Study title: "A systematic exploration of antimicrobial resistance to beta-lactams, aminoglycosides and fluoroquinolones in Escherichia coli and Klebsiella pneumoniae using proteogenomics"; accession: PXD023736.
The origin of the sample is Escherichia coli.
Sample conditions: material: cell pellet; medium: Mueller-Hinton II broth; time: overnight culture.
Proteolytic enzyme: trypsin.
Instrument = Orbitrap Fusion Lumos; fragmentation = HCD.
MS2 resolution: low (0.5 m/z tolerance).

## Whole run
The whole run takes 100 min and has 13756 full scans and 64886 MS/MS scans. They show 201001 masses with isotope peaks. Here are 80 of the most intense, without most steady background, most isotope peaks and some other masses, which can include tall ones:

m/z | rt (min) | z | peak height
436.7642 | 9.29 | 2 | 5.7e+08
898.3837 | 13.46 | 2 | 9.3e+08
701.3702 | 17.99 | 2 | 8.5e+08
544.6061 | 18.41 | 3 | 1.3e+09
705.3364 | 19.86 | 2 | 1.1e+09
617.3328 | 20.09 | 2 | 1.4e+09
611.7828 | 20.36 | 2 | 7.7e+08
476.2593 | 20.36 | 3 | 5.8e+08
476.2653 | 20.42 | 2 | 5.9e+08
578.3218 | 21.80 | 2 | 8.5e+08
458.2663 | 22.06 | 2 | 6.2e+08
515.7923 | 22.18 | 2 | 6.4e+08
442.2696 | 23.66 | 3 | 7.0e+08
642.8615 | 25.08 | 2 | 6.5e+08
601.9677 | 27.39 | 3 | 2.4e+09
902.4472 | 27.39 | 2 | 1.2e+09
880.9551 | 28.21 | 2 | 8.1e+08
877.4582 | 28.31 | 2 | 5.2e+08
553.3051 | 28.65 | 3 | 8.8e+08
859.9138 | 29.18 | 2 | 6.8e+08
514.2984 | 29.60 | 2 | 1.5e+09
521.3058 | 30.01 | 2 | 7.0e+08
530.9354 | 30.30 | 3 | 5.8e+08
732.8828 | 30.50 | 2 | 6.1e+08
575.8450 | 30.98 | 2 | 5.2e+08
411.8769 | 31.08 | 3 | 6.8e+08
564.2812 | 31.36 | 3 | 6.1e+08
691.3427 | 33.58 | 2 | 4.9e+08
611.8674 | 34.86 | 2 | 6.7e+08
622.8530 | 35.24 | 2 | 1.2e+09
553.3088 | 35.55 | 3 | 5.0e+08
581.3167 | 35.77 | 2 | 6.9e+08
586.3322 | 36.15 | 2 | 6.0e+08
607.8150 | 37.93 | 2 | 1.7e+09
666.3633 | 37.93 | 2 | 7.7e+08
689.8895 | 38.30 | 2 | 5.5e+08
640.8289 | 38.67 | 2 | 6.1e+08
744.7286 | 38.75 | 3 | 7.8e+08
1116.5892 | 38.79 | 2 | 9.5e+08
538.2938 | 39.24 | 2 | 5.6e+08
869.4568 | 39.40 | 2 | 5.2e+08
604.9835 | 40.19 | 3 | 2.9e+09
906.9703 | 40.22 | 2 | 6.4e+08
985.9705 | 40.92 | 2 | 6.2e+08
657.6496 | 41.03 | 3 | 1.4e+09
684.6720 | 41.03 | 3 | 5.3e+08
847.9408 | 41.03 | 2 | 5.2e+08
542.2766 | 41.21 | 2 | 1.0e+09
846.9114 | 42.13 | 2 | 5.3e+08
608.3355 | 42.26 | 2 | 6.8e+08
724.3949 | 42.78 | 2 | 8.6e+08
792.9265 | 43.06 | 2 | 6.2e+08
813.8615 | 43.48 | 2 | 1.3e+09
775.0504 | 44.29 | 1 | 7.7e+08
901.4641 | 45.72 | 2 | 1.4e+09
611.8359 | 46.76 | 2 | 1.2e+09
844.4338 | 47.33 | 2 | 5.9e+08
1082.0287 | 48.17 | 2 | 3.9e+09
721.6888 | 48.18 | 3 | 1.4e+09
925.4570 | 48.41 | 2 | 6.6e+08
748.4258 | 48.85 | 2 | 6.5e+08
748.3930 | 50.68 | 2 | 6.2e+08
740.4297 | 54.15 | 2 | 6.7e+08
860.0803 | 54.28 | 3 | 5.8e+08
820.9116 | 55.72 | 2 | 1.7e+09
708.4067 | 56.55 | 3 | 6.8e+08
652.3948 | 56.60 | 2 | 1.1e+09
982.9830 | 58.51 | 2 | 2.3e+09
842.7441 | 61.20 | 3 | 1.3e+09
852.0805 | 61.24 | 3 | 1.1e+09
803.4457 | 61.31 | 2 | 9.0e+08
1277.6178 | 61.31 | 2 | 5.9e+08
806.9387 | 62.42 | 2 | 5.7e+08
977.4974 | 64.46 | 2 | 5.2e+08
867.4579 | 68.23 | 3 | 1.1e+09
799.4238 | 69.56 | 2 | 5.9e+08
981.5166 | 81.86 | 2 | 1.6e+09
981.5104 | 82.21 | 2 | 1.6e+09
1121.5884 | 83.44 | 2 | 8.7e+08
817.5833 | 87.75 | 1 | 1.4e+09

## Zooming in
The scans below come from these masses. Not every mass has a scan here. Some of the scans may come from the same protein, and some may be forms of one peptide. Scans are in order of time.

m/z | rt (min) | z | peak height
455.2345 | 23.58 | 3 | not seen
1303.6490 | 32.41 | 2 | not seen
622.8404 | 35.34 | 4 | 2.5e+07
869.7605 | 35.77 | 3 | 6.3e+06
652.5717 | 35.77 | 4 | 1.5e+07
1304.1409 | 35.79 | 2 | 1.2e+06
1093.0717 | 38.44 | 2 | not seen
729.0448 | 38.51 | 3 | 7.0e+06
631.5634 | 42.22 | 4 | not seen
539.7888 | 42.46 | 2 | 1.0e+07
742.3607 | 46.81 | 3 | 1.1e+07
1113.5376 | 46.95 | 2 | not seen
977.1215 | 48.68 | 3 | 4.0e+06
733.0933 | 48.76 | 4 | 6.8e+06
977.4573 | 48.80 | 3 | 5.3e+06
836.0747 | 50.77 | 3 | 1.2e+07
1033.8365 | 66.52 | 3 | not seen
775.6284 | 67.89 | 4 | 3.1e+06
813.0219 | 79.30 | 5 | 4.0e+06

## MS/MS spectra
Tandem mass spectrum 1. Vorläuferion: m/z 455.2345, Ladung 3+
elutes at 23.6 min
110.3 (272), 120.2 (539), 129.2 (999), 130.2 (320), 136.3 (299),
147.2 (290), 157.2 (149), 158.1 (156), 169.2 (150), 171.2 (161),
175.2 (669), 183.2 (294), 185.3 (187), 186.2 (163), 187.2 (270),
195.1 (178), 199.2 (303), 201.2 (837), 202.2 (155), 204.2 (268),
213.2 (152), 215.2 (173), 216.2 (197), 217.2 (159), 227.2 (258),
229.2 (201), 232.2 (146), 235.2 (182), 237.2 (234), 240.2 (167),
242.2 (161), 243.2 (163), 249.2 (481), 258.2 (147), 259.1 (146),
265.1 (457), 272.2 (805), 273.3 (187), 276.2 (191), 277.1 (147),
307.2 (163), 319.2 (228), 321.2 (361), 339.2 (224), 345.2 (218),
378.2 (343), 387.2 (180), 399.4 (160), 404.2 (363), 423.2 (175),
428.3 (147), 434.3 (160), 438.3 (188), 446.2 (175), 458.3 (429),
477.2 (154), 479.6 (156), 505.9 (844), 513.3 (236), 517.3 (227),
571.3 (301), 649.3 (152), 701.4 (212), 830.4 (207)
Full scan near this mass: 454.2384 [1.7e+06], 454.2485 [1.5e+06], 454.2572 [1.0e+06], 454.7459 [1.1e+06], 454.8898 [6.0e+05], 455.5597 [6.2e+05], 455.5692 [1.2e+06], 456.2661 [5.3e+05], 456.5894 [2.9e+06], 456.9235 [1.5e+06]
Sequence: DLLKDDM[Oxidation]IQTR - very strong
Protein: Formate hydrogenlyase subunit 5 (hycE, P16431)
Labelled peaks:
175.2,y1
276.2,y2
404.2,y3
517.3,y4
229.2,b2
158.1,y1-NH3
258.2,y2-H2O
387.2,y3-NH3
201.2,a2

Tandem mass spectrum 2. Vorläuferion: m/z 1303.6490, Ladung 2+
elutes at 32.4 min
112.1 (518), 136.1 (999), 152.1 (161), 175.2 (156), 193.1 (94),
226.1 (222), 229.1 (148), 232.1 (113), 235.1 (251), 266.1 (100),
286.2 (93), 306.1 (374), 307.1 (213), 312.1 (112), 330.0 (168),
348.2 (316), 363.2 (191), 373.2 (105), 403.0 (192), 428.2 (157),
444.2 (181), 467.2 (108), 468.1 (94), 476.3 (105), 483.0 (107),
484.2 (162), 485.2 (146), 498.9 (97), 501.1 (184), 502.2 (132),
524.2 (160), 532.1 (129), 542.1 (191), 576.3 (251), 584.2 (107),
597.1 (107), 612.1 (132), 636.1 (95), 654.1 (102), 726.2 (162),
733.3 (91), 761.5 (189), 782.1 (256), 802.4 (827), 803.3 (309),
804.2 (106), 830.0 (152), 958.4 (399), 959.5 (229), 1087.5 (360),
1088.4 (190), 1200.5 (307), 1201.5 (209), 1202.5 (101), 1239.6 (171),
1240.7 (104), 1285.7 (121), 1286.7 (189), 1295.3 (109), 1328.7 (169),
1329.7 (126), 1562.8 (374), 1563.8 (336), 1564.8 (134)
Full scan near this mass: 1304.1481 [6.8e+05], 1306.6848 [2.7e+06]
Sequence: NNGSEVQSLDPHKIEGVPESNISR - very strong
Protein: Periplasmic oligopeptide-binding protein OppA (oppA, P23843)
Labelled peaks:
175.2,y1
576.3,y5
802.4,y7
958.4,y9
1087.5,y10
1200.5,y11
1328.7,y12
733.3,y13²⁺
1562.8,y14
782.1,y14²⁺
229.1,b2
286.2,b3
373.2,b4
502.2,b5
484.2,b5-H2O
584.2,b6-NH3
803.3,y7 isotope
959.5,y9 isotope
1088.4,y10 isotope
1201.5,y11 isotope
1329.7,y12 isotope
1563.8,y14 isotope

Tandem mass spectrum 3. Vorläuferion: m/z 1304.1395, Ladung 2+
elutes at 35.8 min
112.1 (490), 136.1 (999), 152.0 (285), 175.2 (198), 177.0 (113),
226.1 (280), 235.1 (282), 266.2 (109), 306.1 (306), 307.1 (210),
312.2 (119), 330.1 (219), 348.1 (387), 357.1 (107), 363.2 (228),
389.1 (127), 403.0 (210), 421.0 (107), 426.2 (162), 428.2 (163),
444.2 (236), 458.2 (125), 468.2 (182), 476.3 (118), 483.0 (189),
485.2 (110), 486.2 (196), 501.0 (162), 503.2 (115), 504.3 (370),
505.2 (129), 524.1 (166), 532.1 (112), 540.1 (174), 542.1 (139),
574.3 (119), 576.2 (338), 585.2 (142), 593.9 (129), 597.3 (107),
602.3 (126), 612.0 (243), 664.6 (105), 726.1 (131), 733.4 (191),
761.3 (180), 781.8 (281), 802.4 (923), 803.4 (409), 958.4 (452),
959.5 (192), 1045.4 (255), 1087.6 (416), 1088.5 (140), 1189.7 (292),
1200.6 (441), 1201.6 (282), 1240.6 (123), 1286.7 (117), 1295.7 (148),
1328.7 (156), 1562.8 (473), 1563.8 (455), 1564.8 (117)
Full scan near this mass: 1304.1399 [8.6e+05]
Relative to scan 2, the neutral mass is about 0.98 Da heavier. The peaks in common include scan 2's y7, y9, y10, y11, y12, y13²⁺, y14 and y14²⁺.
Sequence: NN[Deamidated]GSEVQSLDPHKIEGVPESNISR - strong
Protein: Periplasmic oligopeptide-binding protein OppA (oppA, P23843)
Labelled peaks:
175.2,y1
576.2,y5
802.4,y7
958.4,y9
1087.6,y10
1200.6,y11
1328.7,y12
733.4,y13²⁺
1562.8,y14
781.8,y14²⁺
1189.7,y22²⁺
503.2,b5
602.3,b6
1045.4,b10
485.2,b5-H2O
486.2,b5-NH3
585.2,b6-NH3
357.1,b4-NH3 or y3-H2O
803.4,y7 isotope
959.5,y9 isotope
1088.5,y10 isotope
1201.6,y11 isotope
1563.8,y14 isotope

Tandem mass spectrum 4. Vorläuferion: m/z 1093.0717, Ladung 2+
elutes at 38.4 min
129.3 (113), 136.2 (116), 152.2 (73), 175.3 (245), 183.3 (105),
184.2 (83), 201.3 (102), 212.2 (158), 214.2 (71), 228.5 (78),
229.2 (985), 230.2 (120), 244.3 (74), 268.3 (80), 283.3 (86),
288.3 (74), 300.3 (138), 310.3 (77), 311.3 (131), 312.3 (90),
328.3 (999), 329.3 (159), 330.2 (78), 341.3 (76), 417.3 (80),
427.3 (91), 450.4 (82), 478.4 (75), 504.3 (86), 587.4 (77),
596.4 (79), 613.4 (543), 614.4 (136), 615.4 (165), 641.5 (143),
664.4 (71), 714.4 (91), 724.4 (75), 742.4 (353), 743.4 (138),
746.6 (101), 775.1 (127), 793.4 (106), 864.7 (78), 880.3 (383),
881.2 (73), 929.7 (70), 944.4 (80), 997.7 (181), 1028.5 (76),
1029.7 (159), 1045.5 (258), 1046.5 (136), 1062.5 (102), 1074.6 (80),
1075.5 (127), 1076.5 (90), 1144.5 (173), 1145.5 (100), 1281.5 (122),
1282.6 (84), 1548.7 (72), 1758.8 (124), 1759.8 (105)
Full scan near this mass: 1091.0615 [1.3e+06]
Sequence: NNVVPIGPLHVTSDEPGHFR - strong
Protein: Formate hydrogenlyase subunit 5 (hycE, P16431)
Labelled peaks:
175.3,y1
613.4,y5
742.4,y6
944.4,y8
1045.5,y9
1144.5,y10
1281.5,y11
641.5,y11²⁺
746.6,y13²⁺
1548.7,y14
775.1,y14²⁺
1758.8,y16
880.3,y16²⁺
929.7,y17²⁺
229.2,b2
328.3,b3
427.3,b4
596.4,y5-NH3
724.4,y6-H2O
1028.5,y9-NH3
212.2,b2-NH3
310.3,b3-H2O
311.3,b3-NH3
201.3,a2
300.3,a3
614.4,y5 isotope
743.4,y6 isotope
1046.5,y9 isotope
1145.5,y10 isotope
1282.6,y11 isotope
1759.8,y16 isotope

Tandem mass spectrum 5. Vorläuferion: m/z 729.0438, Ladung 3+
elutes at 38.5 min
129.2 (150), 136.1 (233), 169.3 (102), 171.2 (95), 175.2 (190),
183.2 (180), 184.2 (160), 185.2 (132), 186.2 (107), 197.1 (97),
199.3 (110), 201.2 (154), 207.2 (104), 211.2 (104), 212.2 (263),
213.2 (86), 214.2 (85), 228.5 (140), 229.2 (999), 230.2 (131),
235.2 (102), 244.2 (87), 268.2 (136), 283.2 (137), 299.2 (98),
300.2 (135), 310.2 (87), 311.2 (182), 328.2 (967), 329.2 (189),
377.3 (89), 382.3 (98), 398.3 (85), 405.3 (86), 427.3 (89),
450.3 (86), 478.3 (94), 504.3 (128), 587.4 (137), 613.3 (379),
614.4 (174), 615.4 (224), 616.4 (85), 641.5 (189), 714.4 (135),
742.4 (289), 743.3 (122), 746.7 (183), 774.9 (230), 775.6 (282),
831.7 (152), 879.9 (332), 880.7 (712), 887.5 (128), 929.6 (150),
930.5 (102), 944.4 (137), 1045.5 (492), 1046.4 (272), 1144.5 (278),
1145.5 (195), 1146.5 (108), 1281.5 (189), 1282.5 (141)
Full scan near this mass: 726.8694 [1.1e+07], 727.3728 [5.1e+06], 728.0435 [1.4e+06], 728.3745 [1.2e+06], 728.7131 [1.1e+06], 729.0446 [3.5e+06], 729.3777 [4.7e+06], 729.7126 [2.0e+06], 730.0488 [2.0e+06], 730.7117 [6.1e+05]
Same neutral mass as scan 4, at another charge and at about the same time. Shared peaks include scan 4's y9, y10, y11, y11²⁺, y13²⁺, y14²⁺, y16²⁺ and y17²⁺.
Sequence: NNVVPIGPLHVTSDEPGHFR - very strong
Protein: Formate hydrogenlyase subunit 5 (hycE, P16431)
Labelled peaks:
175.2,y1
613.3,y5
742.4,y6
944.4,y8
1045.5,y9
1144.5,y10
1281.5,y11
641.5,y11²⁺
746.7,y13²⁺
774.9,y14²⁺
831.7,y15²⁺
879.9,y16²⁺
929.6,y17²⁺
229.2,b2
328.2,b3
427.3,b4
211.2,b2-H2O
212.2,b2-NH3
310.2,b3-H2O
311.2,b3-NH3
887.5,b9-NH3
201.2,a2
300.2,a3
614.4,y5 isotope
743.3,y6 isotope
1046.4,y9 isotope
1145.5,y10 isotope
1282.5,y11 isotope

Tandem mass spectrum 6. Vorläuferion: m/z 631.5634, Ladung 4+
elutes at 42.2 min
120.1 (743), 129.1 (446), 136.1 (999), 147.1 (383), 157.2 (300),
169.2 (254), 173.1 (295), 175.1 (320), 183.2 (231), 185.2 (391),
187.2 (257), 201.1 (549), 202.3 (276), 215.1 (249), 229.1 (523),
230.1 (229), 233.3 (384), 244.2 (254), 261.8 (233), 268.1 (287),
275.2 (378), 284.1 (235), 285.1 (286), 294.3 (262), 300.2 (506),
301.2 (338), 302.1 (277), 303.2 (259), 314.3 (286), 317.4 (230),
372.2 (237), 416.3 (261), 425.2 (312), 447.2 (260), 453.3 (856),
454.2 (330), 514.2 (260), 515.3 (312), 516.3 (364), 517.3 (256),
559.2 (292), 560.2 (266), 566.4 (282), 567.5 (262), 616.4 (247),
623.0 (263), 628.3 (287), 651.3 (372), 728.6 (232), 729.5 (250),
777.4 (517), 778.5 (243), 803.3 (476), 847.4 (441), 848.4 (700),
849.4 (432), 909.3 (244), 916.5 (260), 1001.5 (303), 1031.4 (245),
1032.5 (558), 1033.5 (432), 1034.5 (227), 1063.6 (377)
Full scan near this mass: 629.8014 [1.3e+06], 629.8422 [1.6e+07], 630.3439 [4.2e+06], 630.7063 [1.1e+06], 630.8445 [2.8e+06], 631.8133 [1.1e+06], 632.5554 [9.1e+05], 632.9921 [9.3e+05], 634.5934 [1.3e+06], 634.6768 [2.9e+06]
Sequence: QRPAPTTDAETYEFINELGDKK - very strong
Protein: Formate hydrogenlyase subunit 5 (hycE, P16431)
Labelled peaks:
147.1,y1
275.2,y2
447.2,y4
803.3,y7
916.5,y8
1063.6,y9
285.1,b2
453.3,b4
651.3,b6
372.2,y3-H2O
268.1,b2-NH3
120.1,Imm-F
136.1,Imm-Y
454.2,b4 isotope

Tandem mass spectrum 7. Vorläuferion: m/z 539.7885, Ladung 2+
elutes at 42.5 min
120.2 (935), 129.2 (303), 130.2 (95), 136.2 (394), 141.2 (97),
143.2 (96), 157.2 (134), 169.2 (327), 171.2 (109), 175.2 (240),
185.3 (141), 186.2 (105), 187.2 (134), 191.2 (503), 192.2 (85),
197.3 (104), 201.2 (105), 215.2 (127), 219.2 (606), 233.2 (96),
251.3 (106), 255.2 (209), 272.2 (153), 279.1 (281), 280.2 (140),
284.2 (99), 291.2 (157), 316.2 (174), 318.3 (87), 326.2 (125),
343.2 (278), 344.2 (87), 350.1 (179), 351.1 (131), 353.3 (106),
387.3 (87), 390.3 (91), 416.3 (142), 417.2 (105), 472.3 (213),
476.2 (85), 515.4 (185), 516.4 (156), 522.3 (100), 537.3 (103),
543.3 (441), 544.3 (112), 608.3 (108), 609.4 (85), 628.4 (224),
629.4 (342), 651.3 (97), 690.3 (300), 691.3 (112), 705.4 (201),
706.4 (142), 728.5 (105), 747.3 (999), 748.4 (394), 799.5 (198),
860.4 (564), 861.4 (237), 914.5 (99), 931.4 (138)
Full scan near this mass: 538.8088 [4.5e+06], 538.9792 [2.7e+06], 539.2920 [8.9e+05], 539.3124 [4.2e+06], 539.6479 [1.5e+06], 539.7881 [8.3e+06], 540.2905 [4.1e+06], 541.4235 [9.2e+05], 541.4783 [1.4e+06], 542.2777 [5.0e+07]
Sequence: FALGFAEAPR - very strong
Protein: Formate hydrogenlyase subunit 5 (hycE, P16431)
Labelled peaks:
175.2,y1
272.2,y2
343.2,y3
472.3,y4
543.3,y5
690.3,y6
747.3,y7
860.4,y8
931.4,y9
219.2,b2
255.2,y2-NH3
326.2,y3-NH3
201.2,b2-H2O
191.2,a2
544.3,y5 isotope
691.3,y6 isotope
748.4,y7 isotope
861.4,y8 isotope

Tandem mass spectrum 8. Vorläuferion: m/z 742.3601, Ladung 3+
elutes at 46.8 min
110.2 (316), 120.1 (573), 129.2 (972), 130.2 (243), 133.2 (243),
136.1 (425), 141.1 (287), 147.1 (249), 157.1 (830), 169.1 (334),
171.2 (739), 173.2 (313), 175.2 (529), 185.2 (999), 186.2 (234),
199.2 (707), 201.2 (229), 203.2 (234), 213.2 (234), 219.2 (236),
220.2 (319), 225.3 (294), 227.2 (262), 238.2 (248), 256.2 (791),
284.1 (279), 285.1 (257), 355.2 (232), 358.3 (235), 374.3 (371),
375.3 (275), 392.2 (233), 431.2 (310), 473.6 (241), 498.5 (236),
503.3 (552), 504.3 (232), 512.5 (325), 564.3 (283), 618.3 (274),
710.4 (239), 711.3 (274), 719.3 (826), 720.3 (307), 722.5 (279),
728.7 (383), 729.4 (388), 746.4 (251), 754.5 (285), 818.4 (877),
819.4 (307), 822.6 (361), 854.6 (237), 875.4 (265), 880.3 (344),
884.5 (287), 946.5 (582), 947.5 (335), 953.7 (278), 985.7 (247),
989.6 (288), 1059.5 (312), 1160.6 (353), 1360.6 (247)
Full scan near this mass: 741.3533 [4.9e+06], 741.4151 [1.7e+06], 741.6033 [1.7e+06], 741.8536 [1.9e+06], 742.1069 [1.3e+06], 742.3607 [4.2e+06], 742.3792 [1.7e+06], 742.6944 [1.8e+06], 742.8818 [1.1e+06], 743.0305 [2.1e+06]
Sequence: SPAFDSIM[Oxidation]AETLKVTDEAQR - very strong
Protein: Periplasmic oligopeptide-binding protein OppA (oppA, P23843)
Labelled peaks:
175.2,y1
374.3,y3
503.3,y4
618.3,y5
719.3,y6
818.4,y7
946.5,y8
1059.5,y9
1160.6,y10
1360.6,y12
754.5,y13²⁺
854.6,y15²⁺
985.7,y17²⁺
185.2,b2
256.2,b3
238.2,b3-H2O
157.1,a2 or y1-H2O
120.1,Imm-F
504.3,y4 isotope
720.3,y6 isotope
819.4,y7 isotope
947.5,y8 isotope

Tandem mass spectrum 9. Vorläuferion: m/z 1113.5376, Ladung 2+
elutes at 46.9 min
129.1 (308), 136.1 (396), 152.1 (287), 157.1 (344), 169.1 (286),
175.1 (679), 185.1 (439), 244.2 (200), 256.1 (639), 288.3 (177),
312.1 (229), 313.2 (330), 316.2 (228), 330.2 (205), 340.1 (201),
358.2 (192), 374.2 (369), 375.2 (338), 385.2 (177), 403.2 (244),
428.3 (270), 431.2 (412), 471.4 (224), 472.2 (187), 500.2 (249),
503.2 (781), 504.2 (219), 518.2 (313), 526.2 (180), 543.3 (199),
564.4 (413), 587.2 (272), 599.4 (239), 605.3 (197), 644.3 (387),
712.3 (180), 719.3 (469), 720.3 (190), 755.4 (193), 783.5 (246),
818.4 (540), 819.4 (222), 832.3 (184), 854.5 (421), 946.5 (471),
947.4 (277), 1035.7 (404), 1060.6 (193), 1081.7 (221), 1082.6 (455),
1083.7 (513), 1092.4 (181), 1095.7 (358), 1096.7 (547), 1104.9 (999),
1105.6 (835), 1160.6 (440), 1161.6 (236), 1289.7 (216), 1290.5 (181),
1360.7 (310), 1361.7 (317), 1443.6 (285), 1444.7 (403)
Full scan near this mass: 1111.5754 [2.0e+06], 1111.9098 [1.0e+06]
Sequence: SPAFDSIM[Oxidation]AETLKVTDEAQR as its M+1 isotope - strong
Protein: Periplasmic oligopeptide-binding protein OppA (oppA, P23843)
Labelled peaks:
175.1,y1
374.2,y3
503.2,y4
719.3,y6
818.4,y7
946.5,y8
1160.6,y10
1289.7,y11
1360.7,y12
854.5,y15²⁺
185.1,b2
256.1,b3
403.2,b4
518.2,b5
605.3,b6
1060.6,y19-H2O²⁺
385.2,b4-H2O
500.2,b5-H2O
587.2,b6-H2O
157.1,a2 or y1-H2O
504.2,y4 isotope
720.3,y6 isotope
819.4,y7 isotope
947.4,y8 isotope
1161.6,y10 isotope
1290.5,y11 isotope
1361.7,y12 isotope

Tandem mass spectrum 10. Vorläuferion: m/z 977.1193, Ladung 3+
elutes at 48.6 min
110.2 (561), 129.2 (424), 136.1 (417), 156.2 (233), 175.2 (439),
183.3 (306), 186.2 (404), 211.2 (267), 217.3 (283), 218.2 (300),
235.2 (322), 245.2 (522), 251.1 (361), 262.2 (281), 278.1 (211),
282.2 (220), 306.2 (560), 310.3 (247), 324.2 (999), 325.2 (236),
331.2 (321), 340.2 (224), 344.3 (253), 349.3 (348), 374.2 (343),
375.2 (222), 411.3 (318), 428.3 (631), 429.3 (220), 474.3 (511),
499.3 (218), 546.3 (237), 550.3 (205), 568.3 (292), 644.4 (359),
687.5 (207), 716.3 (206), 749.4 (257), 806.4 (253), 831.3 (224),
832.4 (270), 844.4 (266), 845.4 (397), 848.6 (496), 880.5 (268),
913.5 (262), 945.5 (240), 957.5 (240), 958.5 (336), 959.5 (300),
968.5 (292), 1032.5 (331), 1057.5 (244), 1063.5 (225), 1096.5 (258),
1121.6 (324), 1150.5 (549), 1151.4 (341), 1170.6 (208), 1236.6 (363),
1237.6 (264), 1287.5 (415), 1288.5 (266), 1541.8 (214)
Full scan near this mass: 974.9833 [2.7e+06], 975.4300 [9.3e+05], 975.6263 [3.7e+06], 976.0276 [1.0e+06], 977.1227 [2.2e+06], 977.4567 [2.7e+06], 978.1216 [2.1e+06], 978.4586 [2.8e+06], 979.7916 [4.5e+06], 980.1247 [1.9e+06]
Sequence: ADHPFVGYGLLPM[Oxidation]EVHSEQGC[Carbamidomethyl]DVISR - strong
Protein: Formate hydrogenlyase subunit 5 (hycE, P16431)
Labelled peaks:
175.2,y1
262.2,y2
474.3,y4
749.4,y6
806.4,y7
1063.5,y9
1150.5,y10
1287.5,y11
644.4,y11²⁺
880.5,y15²⁺
324.2,b3
211.2,b4²⁺
568.3,b5
1057.5,b10
1170.6,b11
306.2,b3-H2O
550.3,b5-H2O
110.2,Imm-H
136.1,Imm-Y
1151.4,y10 isotope
1288.5,y11 isotope

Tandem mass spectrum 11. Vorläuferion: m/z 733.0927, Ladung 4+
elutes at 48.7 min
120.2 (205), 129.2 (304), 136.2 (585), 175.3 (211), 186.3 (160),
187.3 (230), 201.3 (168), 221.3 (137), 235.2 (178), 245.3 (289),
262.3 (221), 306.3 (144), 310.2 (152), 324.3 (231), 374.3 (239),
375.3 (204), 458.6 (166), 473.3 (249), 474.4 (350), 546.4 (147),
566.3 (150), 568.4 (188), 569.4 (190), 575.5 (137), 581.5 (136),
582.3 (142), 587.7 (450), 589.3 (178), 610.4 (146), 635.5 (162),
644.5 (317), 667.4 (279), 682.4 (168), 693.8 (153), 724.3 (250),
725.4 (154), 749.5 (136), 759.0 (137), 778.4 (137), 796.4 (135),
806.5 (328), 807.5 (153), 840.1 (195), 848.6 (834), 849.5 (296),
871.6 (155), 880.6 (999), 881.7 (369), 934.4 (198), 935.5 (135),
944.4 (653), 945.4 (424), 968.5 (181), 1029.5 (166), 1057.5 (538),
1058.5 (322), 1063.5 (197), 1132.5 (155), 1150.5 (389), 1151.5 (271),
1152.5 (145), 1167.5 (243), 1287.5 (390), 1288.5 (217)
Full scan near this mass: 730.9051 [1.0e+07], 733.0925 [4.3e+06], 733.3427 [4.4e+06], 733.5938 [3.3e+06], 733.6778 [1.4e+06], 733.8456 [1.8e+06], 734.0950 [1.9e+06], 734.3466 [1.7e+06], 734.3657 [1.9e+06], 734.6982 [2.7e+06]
The same neutral mass as scan 10, at another charge and at about the same time. The peaks in common include that scan's y4, y6, y7, y9, y10, y11, y11²⁺ and y15²⁺.
Sequence: ADHPFVGYGLLPM[Oxidation]EVHSEQGC[Carbamidomethyl]DVISR - very strong
Protein: Formate hydrogenlyase subunit 5 (hycE, P16431)
Labelled peaks:
175.3,y1
262.3,y2
474.4,y4
589.3,y5
749.5,y6
806.5,y7
934.4,y8
1063.5,y9
1150.5,y10
1287.5,y11
644.5,y11²⁺
880.6,y15²⁺
587.7,y15³⁺
324.3,b3
568.4,b5
667.4,b6
724.3,b7
944.4,b9
1057.5,b10
871.6,y15-H2O²⁺
120.2,Imm-F
136.2,Imm-Y
725.4,b7 isotope
807.5,y7 isotope
935.5,y8 isotope
945.4,b9 isotope
1058.5,b10 isotope
1151.5,y10 isotope
1288.5,y11 isotope

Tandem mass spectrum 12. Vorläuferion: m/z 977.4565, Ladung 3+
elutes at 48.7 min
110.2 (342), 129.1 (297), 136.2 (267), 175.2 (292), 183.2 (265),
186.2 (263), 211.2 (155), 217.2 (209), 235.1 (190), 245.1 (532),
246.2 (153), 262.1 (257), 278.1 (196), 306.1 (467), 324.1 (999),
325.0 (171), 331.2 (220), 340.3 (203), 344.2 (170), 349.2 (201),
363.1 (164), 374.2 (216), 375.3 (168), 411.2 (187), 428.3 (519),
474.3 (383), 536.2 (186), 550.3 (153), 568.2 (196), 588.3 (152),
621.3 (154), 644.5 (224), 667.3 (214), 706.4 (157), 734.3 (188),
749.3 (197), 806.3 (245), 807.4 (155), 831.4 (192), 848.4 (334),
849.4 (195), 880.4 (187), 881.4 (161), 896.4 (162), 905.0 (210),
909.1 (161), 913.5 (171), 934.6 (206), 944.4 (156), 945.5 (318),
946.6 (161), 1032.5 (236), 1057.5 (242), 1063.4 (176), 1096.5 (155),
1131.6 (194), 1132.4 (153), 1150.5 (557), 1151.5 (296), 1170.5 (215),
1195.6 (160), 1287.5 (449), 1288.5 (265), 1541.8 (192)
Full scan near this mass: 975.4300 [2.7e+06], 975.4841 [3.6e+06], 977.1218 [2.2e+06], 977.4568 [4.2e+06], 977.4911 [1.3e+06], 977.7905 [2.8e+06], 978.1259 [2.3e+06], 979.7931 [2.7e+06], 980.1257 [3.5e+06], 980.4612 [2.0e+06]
Sequence: ADHPFVGYGLLPM[Oxidation]EVHSEQGC[Carbamidomethyl]DVISR as its M+1 isotope - very strong
Protein: Formate hydrogenlyase subunit 5 (hycE, P16431)
Labelled peaks:
175.2,y1
262.1,y2
474.3,y4
749.3,y6
806.3,y7
1063.4,y9
1150.5,y10
1287.5,y11
644.5,y11²⁺
880.4,y15²⁺
324.1,b3
211.2,b4²⁺
568.2,b5
667.3,b6
363.1,b7²⁺
944.4,b9
1057.5,b10
1170.5,b11
245.1,y2-NH3
306.1,b3-H2O
110.2,Imm-H
136.2,Imm-Y
807.4,y7 isotope
1151.5,y10 isotope
1288.5,y11 isotope

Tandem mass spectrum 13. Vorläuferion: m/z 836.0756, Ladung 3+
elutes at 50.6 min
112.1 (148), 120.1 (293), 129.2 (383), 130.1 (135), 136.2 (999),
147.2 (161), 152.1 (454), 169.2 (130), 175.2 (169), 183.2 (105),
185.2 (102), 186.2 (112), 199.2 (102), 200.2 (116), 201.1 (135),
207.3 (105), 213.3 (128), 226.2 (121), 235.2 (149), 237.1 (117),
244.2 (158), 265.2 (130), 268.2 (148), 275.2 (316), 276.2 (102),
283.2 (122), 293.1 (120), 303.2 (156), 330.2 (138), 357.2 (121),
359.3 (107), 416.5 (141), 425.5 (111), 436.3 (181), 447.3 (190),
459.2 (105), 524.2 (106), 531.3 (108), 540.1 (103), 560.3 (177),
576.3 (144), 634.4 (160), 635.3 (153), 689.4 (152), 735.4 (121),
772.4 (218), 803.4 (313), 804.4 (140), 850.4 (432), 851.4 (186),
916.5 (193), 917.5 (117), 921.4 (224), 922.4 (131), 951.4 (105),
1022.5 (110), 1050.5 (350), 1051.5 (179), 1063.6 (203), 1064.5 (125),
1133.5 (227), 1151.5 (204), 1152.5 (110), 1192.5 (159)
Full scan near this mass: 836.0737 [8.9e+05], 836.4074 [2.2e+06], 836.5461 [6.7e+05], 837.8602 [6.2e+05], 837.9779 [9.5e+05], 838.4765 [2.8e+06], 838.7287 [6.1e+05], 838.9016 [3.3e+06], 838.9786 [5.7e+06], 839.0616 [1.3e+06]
Against scan 6, the neutral mass is about 17.02 Da lighter. Recurring here: that scan's y1, y2, y4, y7, y8 and y9. Moved by the same mass: that scan's b2 to 268.2, b4 to 436.3, b6 to 634.4.
Sequence: [Gln->pyro-Glu]-QRPAPTTDAETYEFINELGDKK - very strong
Protein: Formate hydrogenlyase subunit 5 (hycE, P16431)
Labelled peaks:
147.2,y1
275.2,y2
447.3,y4
560.3,y5
689.4,y6
803.4,y7
916.5,y8
1063.6,y9
1192.5,y10
112.1,b1
268.2,b2
183.2,b3²⁺
436.3,b4
634.4,b6
735.4,b7
850.4,b8
921.4,b9
1050.5,b10
1151.5,b11
576.3,b11²⁺
129.2,y1-H2O
1133.5,b11-H2O
120.1,Imm-F
136.2,Imm-Y
804.4,y7 isotope
851.4,b8 isotope
917.5,y8 isotope
922.4,b9 isotope
1051.5,b10 isotope
1064.5,y9 isotope
1152.5,b11 isotope

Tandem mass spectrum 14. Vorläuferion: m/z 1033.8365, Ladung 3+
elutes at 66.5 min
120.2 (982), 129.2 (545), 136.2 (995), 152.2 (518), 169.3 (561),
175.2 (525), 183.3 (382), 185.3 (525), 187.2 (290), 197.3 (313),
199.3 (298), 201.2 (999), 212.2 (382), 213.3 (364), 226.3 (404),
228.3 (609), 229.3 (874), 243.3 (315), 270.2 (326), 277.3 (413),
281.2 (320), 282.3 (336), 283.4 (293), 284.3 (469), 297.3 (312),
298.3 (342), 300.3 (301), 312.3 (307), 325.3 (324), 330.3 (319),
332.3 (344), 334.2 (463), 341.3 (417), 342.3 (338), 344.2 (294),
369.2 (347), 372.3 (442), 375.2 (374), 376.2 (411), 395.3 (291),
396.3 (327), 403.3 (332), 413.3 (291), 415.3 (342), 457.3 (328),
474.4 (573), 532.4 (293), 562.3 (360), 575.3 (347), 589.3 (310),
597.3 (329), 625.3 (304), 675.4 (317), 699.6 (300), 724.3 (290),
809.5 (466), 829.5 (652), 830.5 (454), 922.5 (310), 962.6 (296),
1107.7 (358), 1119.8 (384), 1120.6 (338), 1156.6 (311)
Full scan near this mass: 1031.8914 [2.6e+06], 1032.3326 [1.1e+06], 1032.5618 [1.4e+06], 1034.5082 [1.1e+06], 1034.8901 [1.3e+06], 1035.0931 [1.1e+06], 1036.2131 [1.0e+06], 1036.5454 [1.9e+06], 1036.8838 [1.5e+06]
Sequence: DLFEGLLVSDLDGHPAPGVAESW[Trp->Kynurenin]DNKDAK - very weak
Protein: Periplasmic oligopeptide-binding protein OppA (oppA, P23843), if the peptide is right
Labelled peaks:
575.3,y5
1156.6,y22²⁺
229.3,b2
376.2,b3
562.3,b5
675.4,b6
201.2,a2
120.2,Imm-F

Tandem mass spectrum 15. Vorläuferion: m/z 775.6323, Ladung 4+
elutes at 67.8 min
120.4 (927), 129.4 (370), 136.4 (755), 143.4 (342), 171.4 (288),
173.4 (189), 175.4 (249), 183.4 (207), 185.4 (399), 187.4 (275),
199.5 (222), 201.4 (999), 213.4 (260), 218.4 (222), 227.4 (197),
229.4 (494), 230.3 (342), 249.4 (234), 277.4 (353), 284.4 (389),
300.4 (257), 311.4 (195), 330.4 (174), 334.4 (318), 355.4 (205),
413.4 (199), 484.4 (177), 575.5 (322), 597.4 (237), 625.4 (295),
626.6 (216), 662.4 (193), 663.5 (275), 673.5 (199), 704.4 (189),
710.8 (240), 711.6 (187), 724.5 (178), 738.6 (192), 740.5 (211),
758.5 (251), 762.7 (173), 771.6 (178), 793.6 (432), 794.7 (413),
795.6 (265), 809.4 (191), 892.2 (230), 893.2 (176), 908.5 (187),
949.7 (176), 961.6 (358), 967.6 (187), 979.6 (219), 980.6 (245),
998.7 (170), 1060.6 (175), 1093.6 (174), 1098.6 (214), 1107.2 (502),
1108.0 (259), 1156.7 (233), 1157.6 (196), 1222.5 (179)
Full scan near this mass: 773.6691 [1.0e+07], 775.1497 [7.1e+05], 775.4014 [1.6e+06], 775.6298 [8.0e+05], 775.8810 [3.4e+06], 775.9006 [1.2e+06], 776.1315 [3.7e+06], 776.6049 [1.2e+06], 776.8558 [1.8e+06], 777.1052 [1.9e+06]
Sequence: DLFEGLLVSDLDGHPAPGVAESW[Trp->Kynurenin]DNKDAK - strong
Protein: Periplasmic oligopeptide-binding protein OppA (oppA, P23843)
Labelled peaks:
575.5,y5
967.6,y8
484.4,y8²⁺
662.4,y12²⁺
710.8,y13²⁺
892.2,y17²⁺
949.7,y18²⁺
1107.2,y21²⁺
738.6,y21³⁺
1156.7,y22²⁺
809.4,y23³⁺
961.6,b27³⁺
908.5,b18-H2O²⁺

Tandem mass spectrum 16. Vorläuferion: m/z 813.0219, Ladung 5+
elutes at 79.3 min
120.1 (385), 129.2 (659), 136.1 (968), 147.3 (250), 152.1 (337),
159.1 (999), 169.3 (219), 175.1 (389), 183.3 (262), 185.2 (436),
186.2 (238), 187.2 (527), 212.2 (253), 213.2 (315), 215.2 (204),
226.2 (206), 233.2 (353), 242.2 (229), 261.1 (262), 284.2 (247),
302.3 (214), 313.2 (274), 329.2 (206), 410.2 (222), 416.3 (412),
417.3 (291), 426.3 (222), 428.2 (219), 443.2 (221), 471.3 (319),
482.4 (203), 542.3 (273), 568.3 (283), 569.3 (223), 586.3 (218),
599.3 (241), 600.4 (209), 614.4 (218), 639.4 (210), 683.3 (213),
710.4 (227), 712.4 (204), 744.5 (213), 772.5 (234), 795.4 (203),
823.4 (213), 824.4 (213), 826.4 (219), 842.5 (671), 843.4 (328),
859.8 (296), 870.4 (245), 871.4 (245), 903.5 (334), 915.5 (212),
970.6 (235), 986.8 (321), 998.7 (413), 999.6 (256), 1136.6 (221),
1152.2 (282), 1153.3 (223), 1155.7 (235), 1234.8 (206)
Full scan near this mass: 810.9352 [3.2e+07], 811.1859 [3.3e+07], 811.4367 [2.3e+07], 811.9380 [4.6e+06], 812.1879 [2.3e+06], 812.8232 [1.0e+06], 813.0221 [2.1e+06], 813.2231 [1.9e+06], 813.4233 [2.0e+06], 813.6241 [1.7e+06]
Sequence: SVDPNTASPYASYLQYGHIAGIDEILEGKKPITDLGVK as its M+1 isotope - weak; SVDPNTASPYASYLQ[Deamidated]YGHIAGIDEILEGKKPITDLGVK - very weak; SVDPN[Deamidated]TASPYASYLQYGHIAGIDEILEGKKPITDLGVK - very weak
Protein: Periplasmic oligopeptide-binding protein OppA (oppA, P23843)
Labelled peaks (best match):
147.3,y1
416.3,y4
842.5,y8
970.6,y9
1155.7,y11
998.7,y19²⁺
1152.2,y22²⁺
903.5,y25³⁺
986.8,y27³⁺
187.2,b2
302.3,b3
772.5,b8
129.2,y1-H2O
284.2,b3-H2O
159.1,a2
586.3,a6
152.1,y3²⁺ or b3²⁺
614.4,b6 or y6-H2O
136.1,Imm-Y
843.4,y8 isotope

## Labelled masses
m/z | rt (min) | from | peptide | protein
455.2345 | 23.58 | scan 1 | DLLKDDM[Oxidation]IQTR | hycE
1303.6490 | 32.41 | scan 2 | NNGSEVQSLDPHKIEGVPESNISR | oppA
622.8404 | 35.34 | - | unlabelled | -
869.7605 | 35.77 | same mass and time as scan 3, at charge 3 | NN[Deamidated]GSEVQSLDPHKIEGVPESNISR | oppA
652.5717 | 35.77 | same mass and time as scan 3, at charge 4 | NN[Deamidated]GSEVQSLDPHKIEGVPESNISR | oppA
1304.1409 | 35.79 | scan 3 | NN[Deamidated]GSEVQSLDPHKIEGVPESNISR | oppA
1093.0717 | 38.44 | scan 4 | NNVVPIGPLHVTSDEPGHFR | hycE
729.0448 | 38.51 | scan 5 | NNVVPIGPLHVTSDEPGHFR | hycE
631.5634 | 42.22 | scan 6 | QRPAPTTDAETYEFINELGDKK | hycE
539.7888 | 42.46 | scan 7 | FALGFAEAPR | hycE
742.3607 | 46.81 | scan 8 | SPAFDSIM[Oxidation]AETLKVTDEAQR | oppA
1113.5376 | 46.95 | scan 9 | SPAFDSIM[Oxidation]AETLKVTDEAQR as its M+1 isotope | oppA
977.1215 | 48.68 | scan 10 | ADHPFVGYGLLPM[Oxidation]EVHSEQGC[Carbamidomethyl]DVISR | hycE
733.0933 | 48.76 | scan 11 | ADHPFVGYGLLPM[Oxidation]EVHSEQGC[Carbamidomethyl]DVISR | hycE
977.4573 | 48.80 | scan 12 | ADHPFVGYGLLPM[Oxidation]EVHSEQGC[Carbamidomethyl]DVISR as its M+1 isotope | hycE
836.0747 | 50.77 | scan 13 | [Gln->pyro-Glu]-QRPAPTTDAETYEFINELGDKK | hycE
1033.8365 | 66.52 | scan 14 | DLFEGLLVSDLDGHPAPGVAESW[Trp->Kynurenin]DNKDAK (only a guess) | oppA, if the peptide is right
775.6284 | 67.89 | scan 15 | DLFEGLLVSDLDGHPAPGVAESW[Trp->Kynurenin]DNKDAK | oppA
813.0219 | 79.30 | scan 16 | SVDPNTASPYASYLQYGHIAGIDEILEGKKPITDLGVK as its M+1 isotope (modification uncertain) | oppA

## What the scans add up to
- Scans 1, 4, 5, 6, 7, 10, 11, 12 and 13: 5 peptides of Formate hydrogenlyase subunit 5 (hycE, P16431). These scans cover residues 157-198, 336-346, 405-430 and 469-478 of its 569 residues.
- Scans 2, 3, 8, 9, 15 and 16: 4 peptides of Periplasmic oligopeptide-binding protein OppA (oppA, P23843). These scans cover residues 44-96, 126-163 and 469-488 of its 543 residues. Scan 14 may belong here too.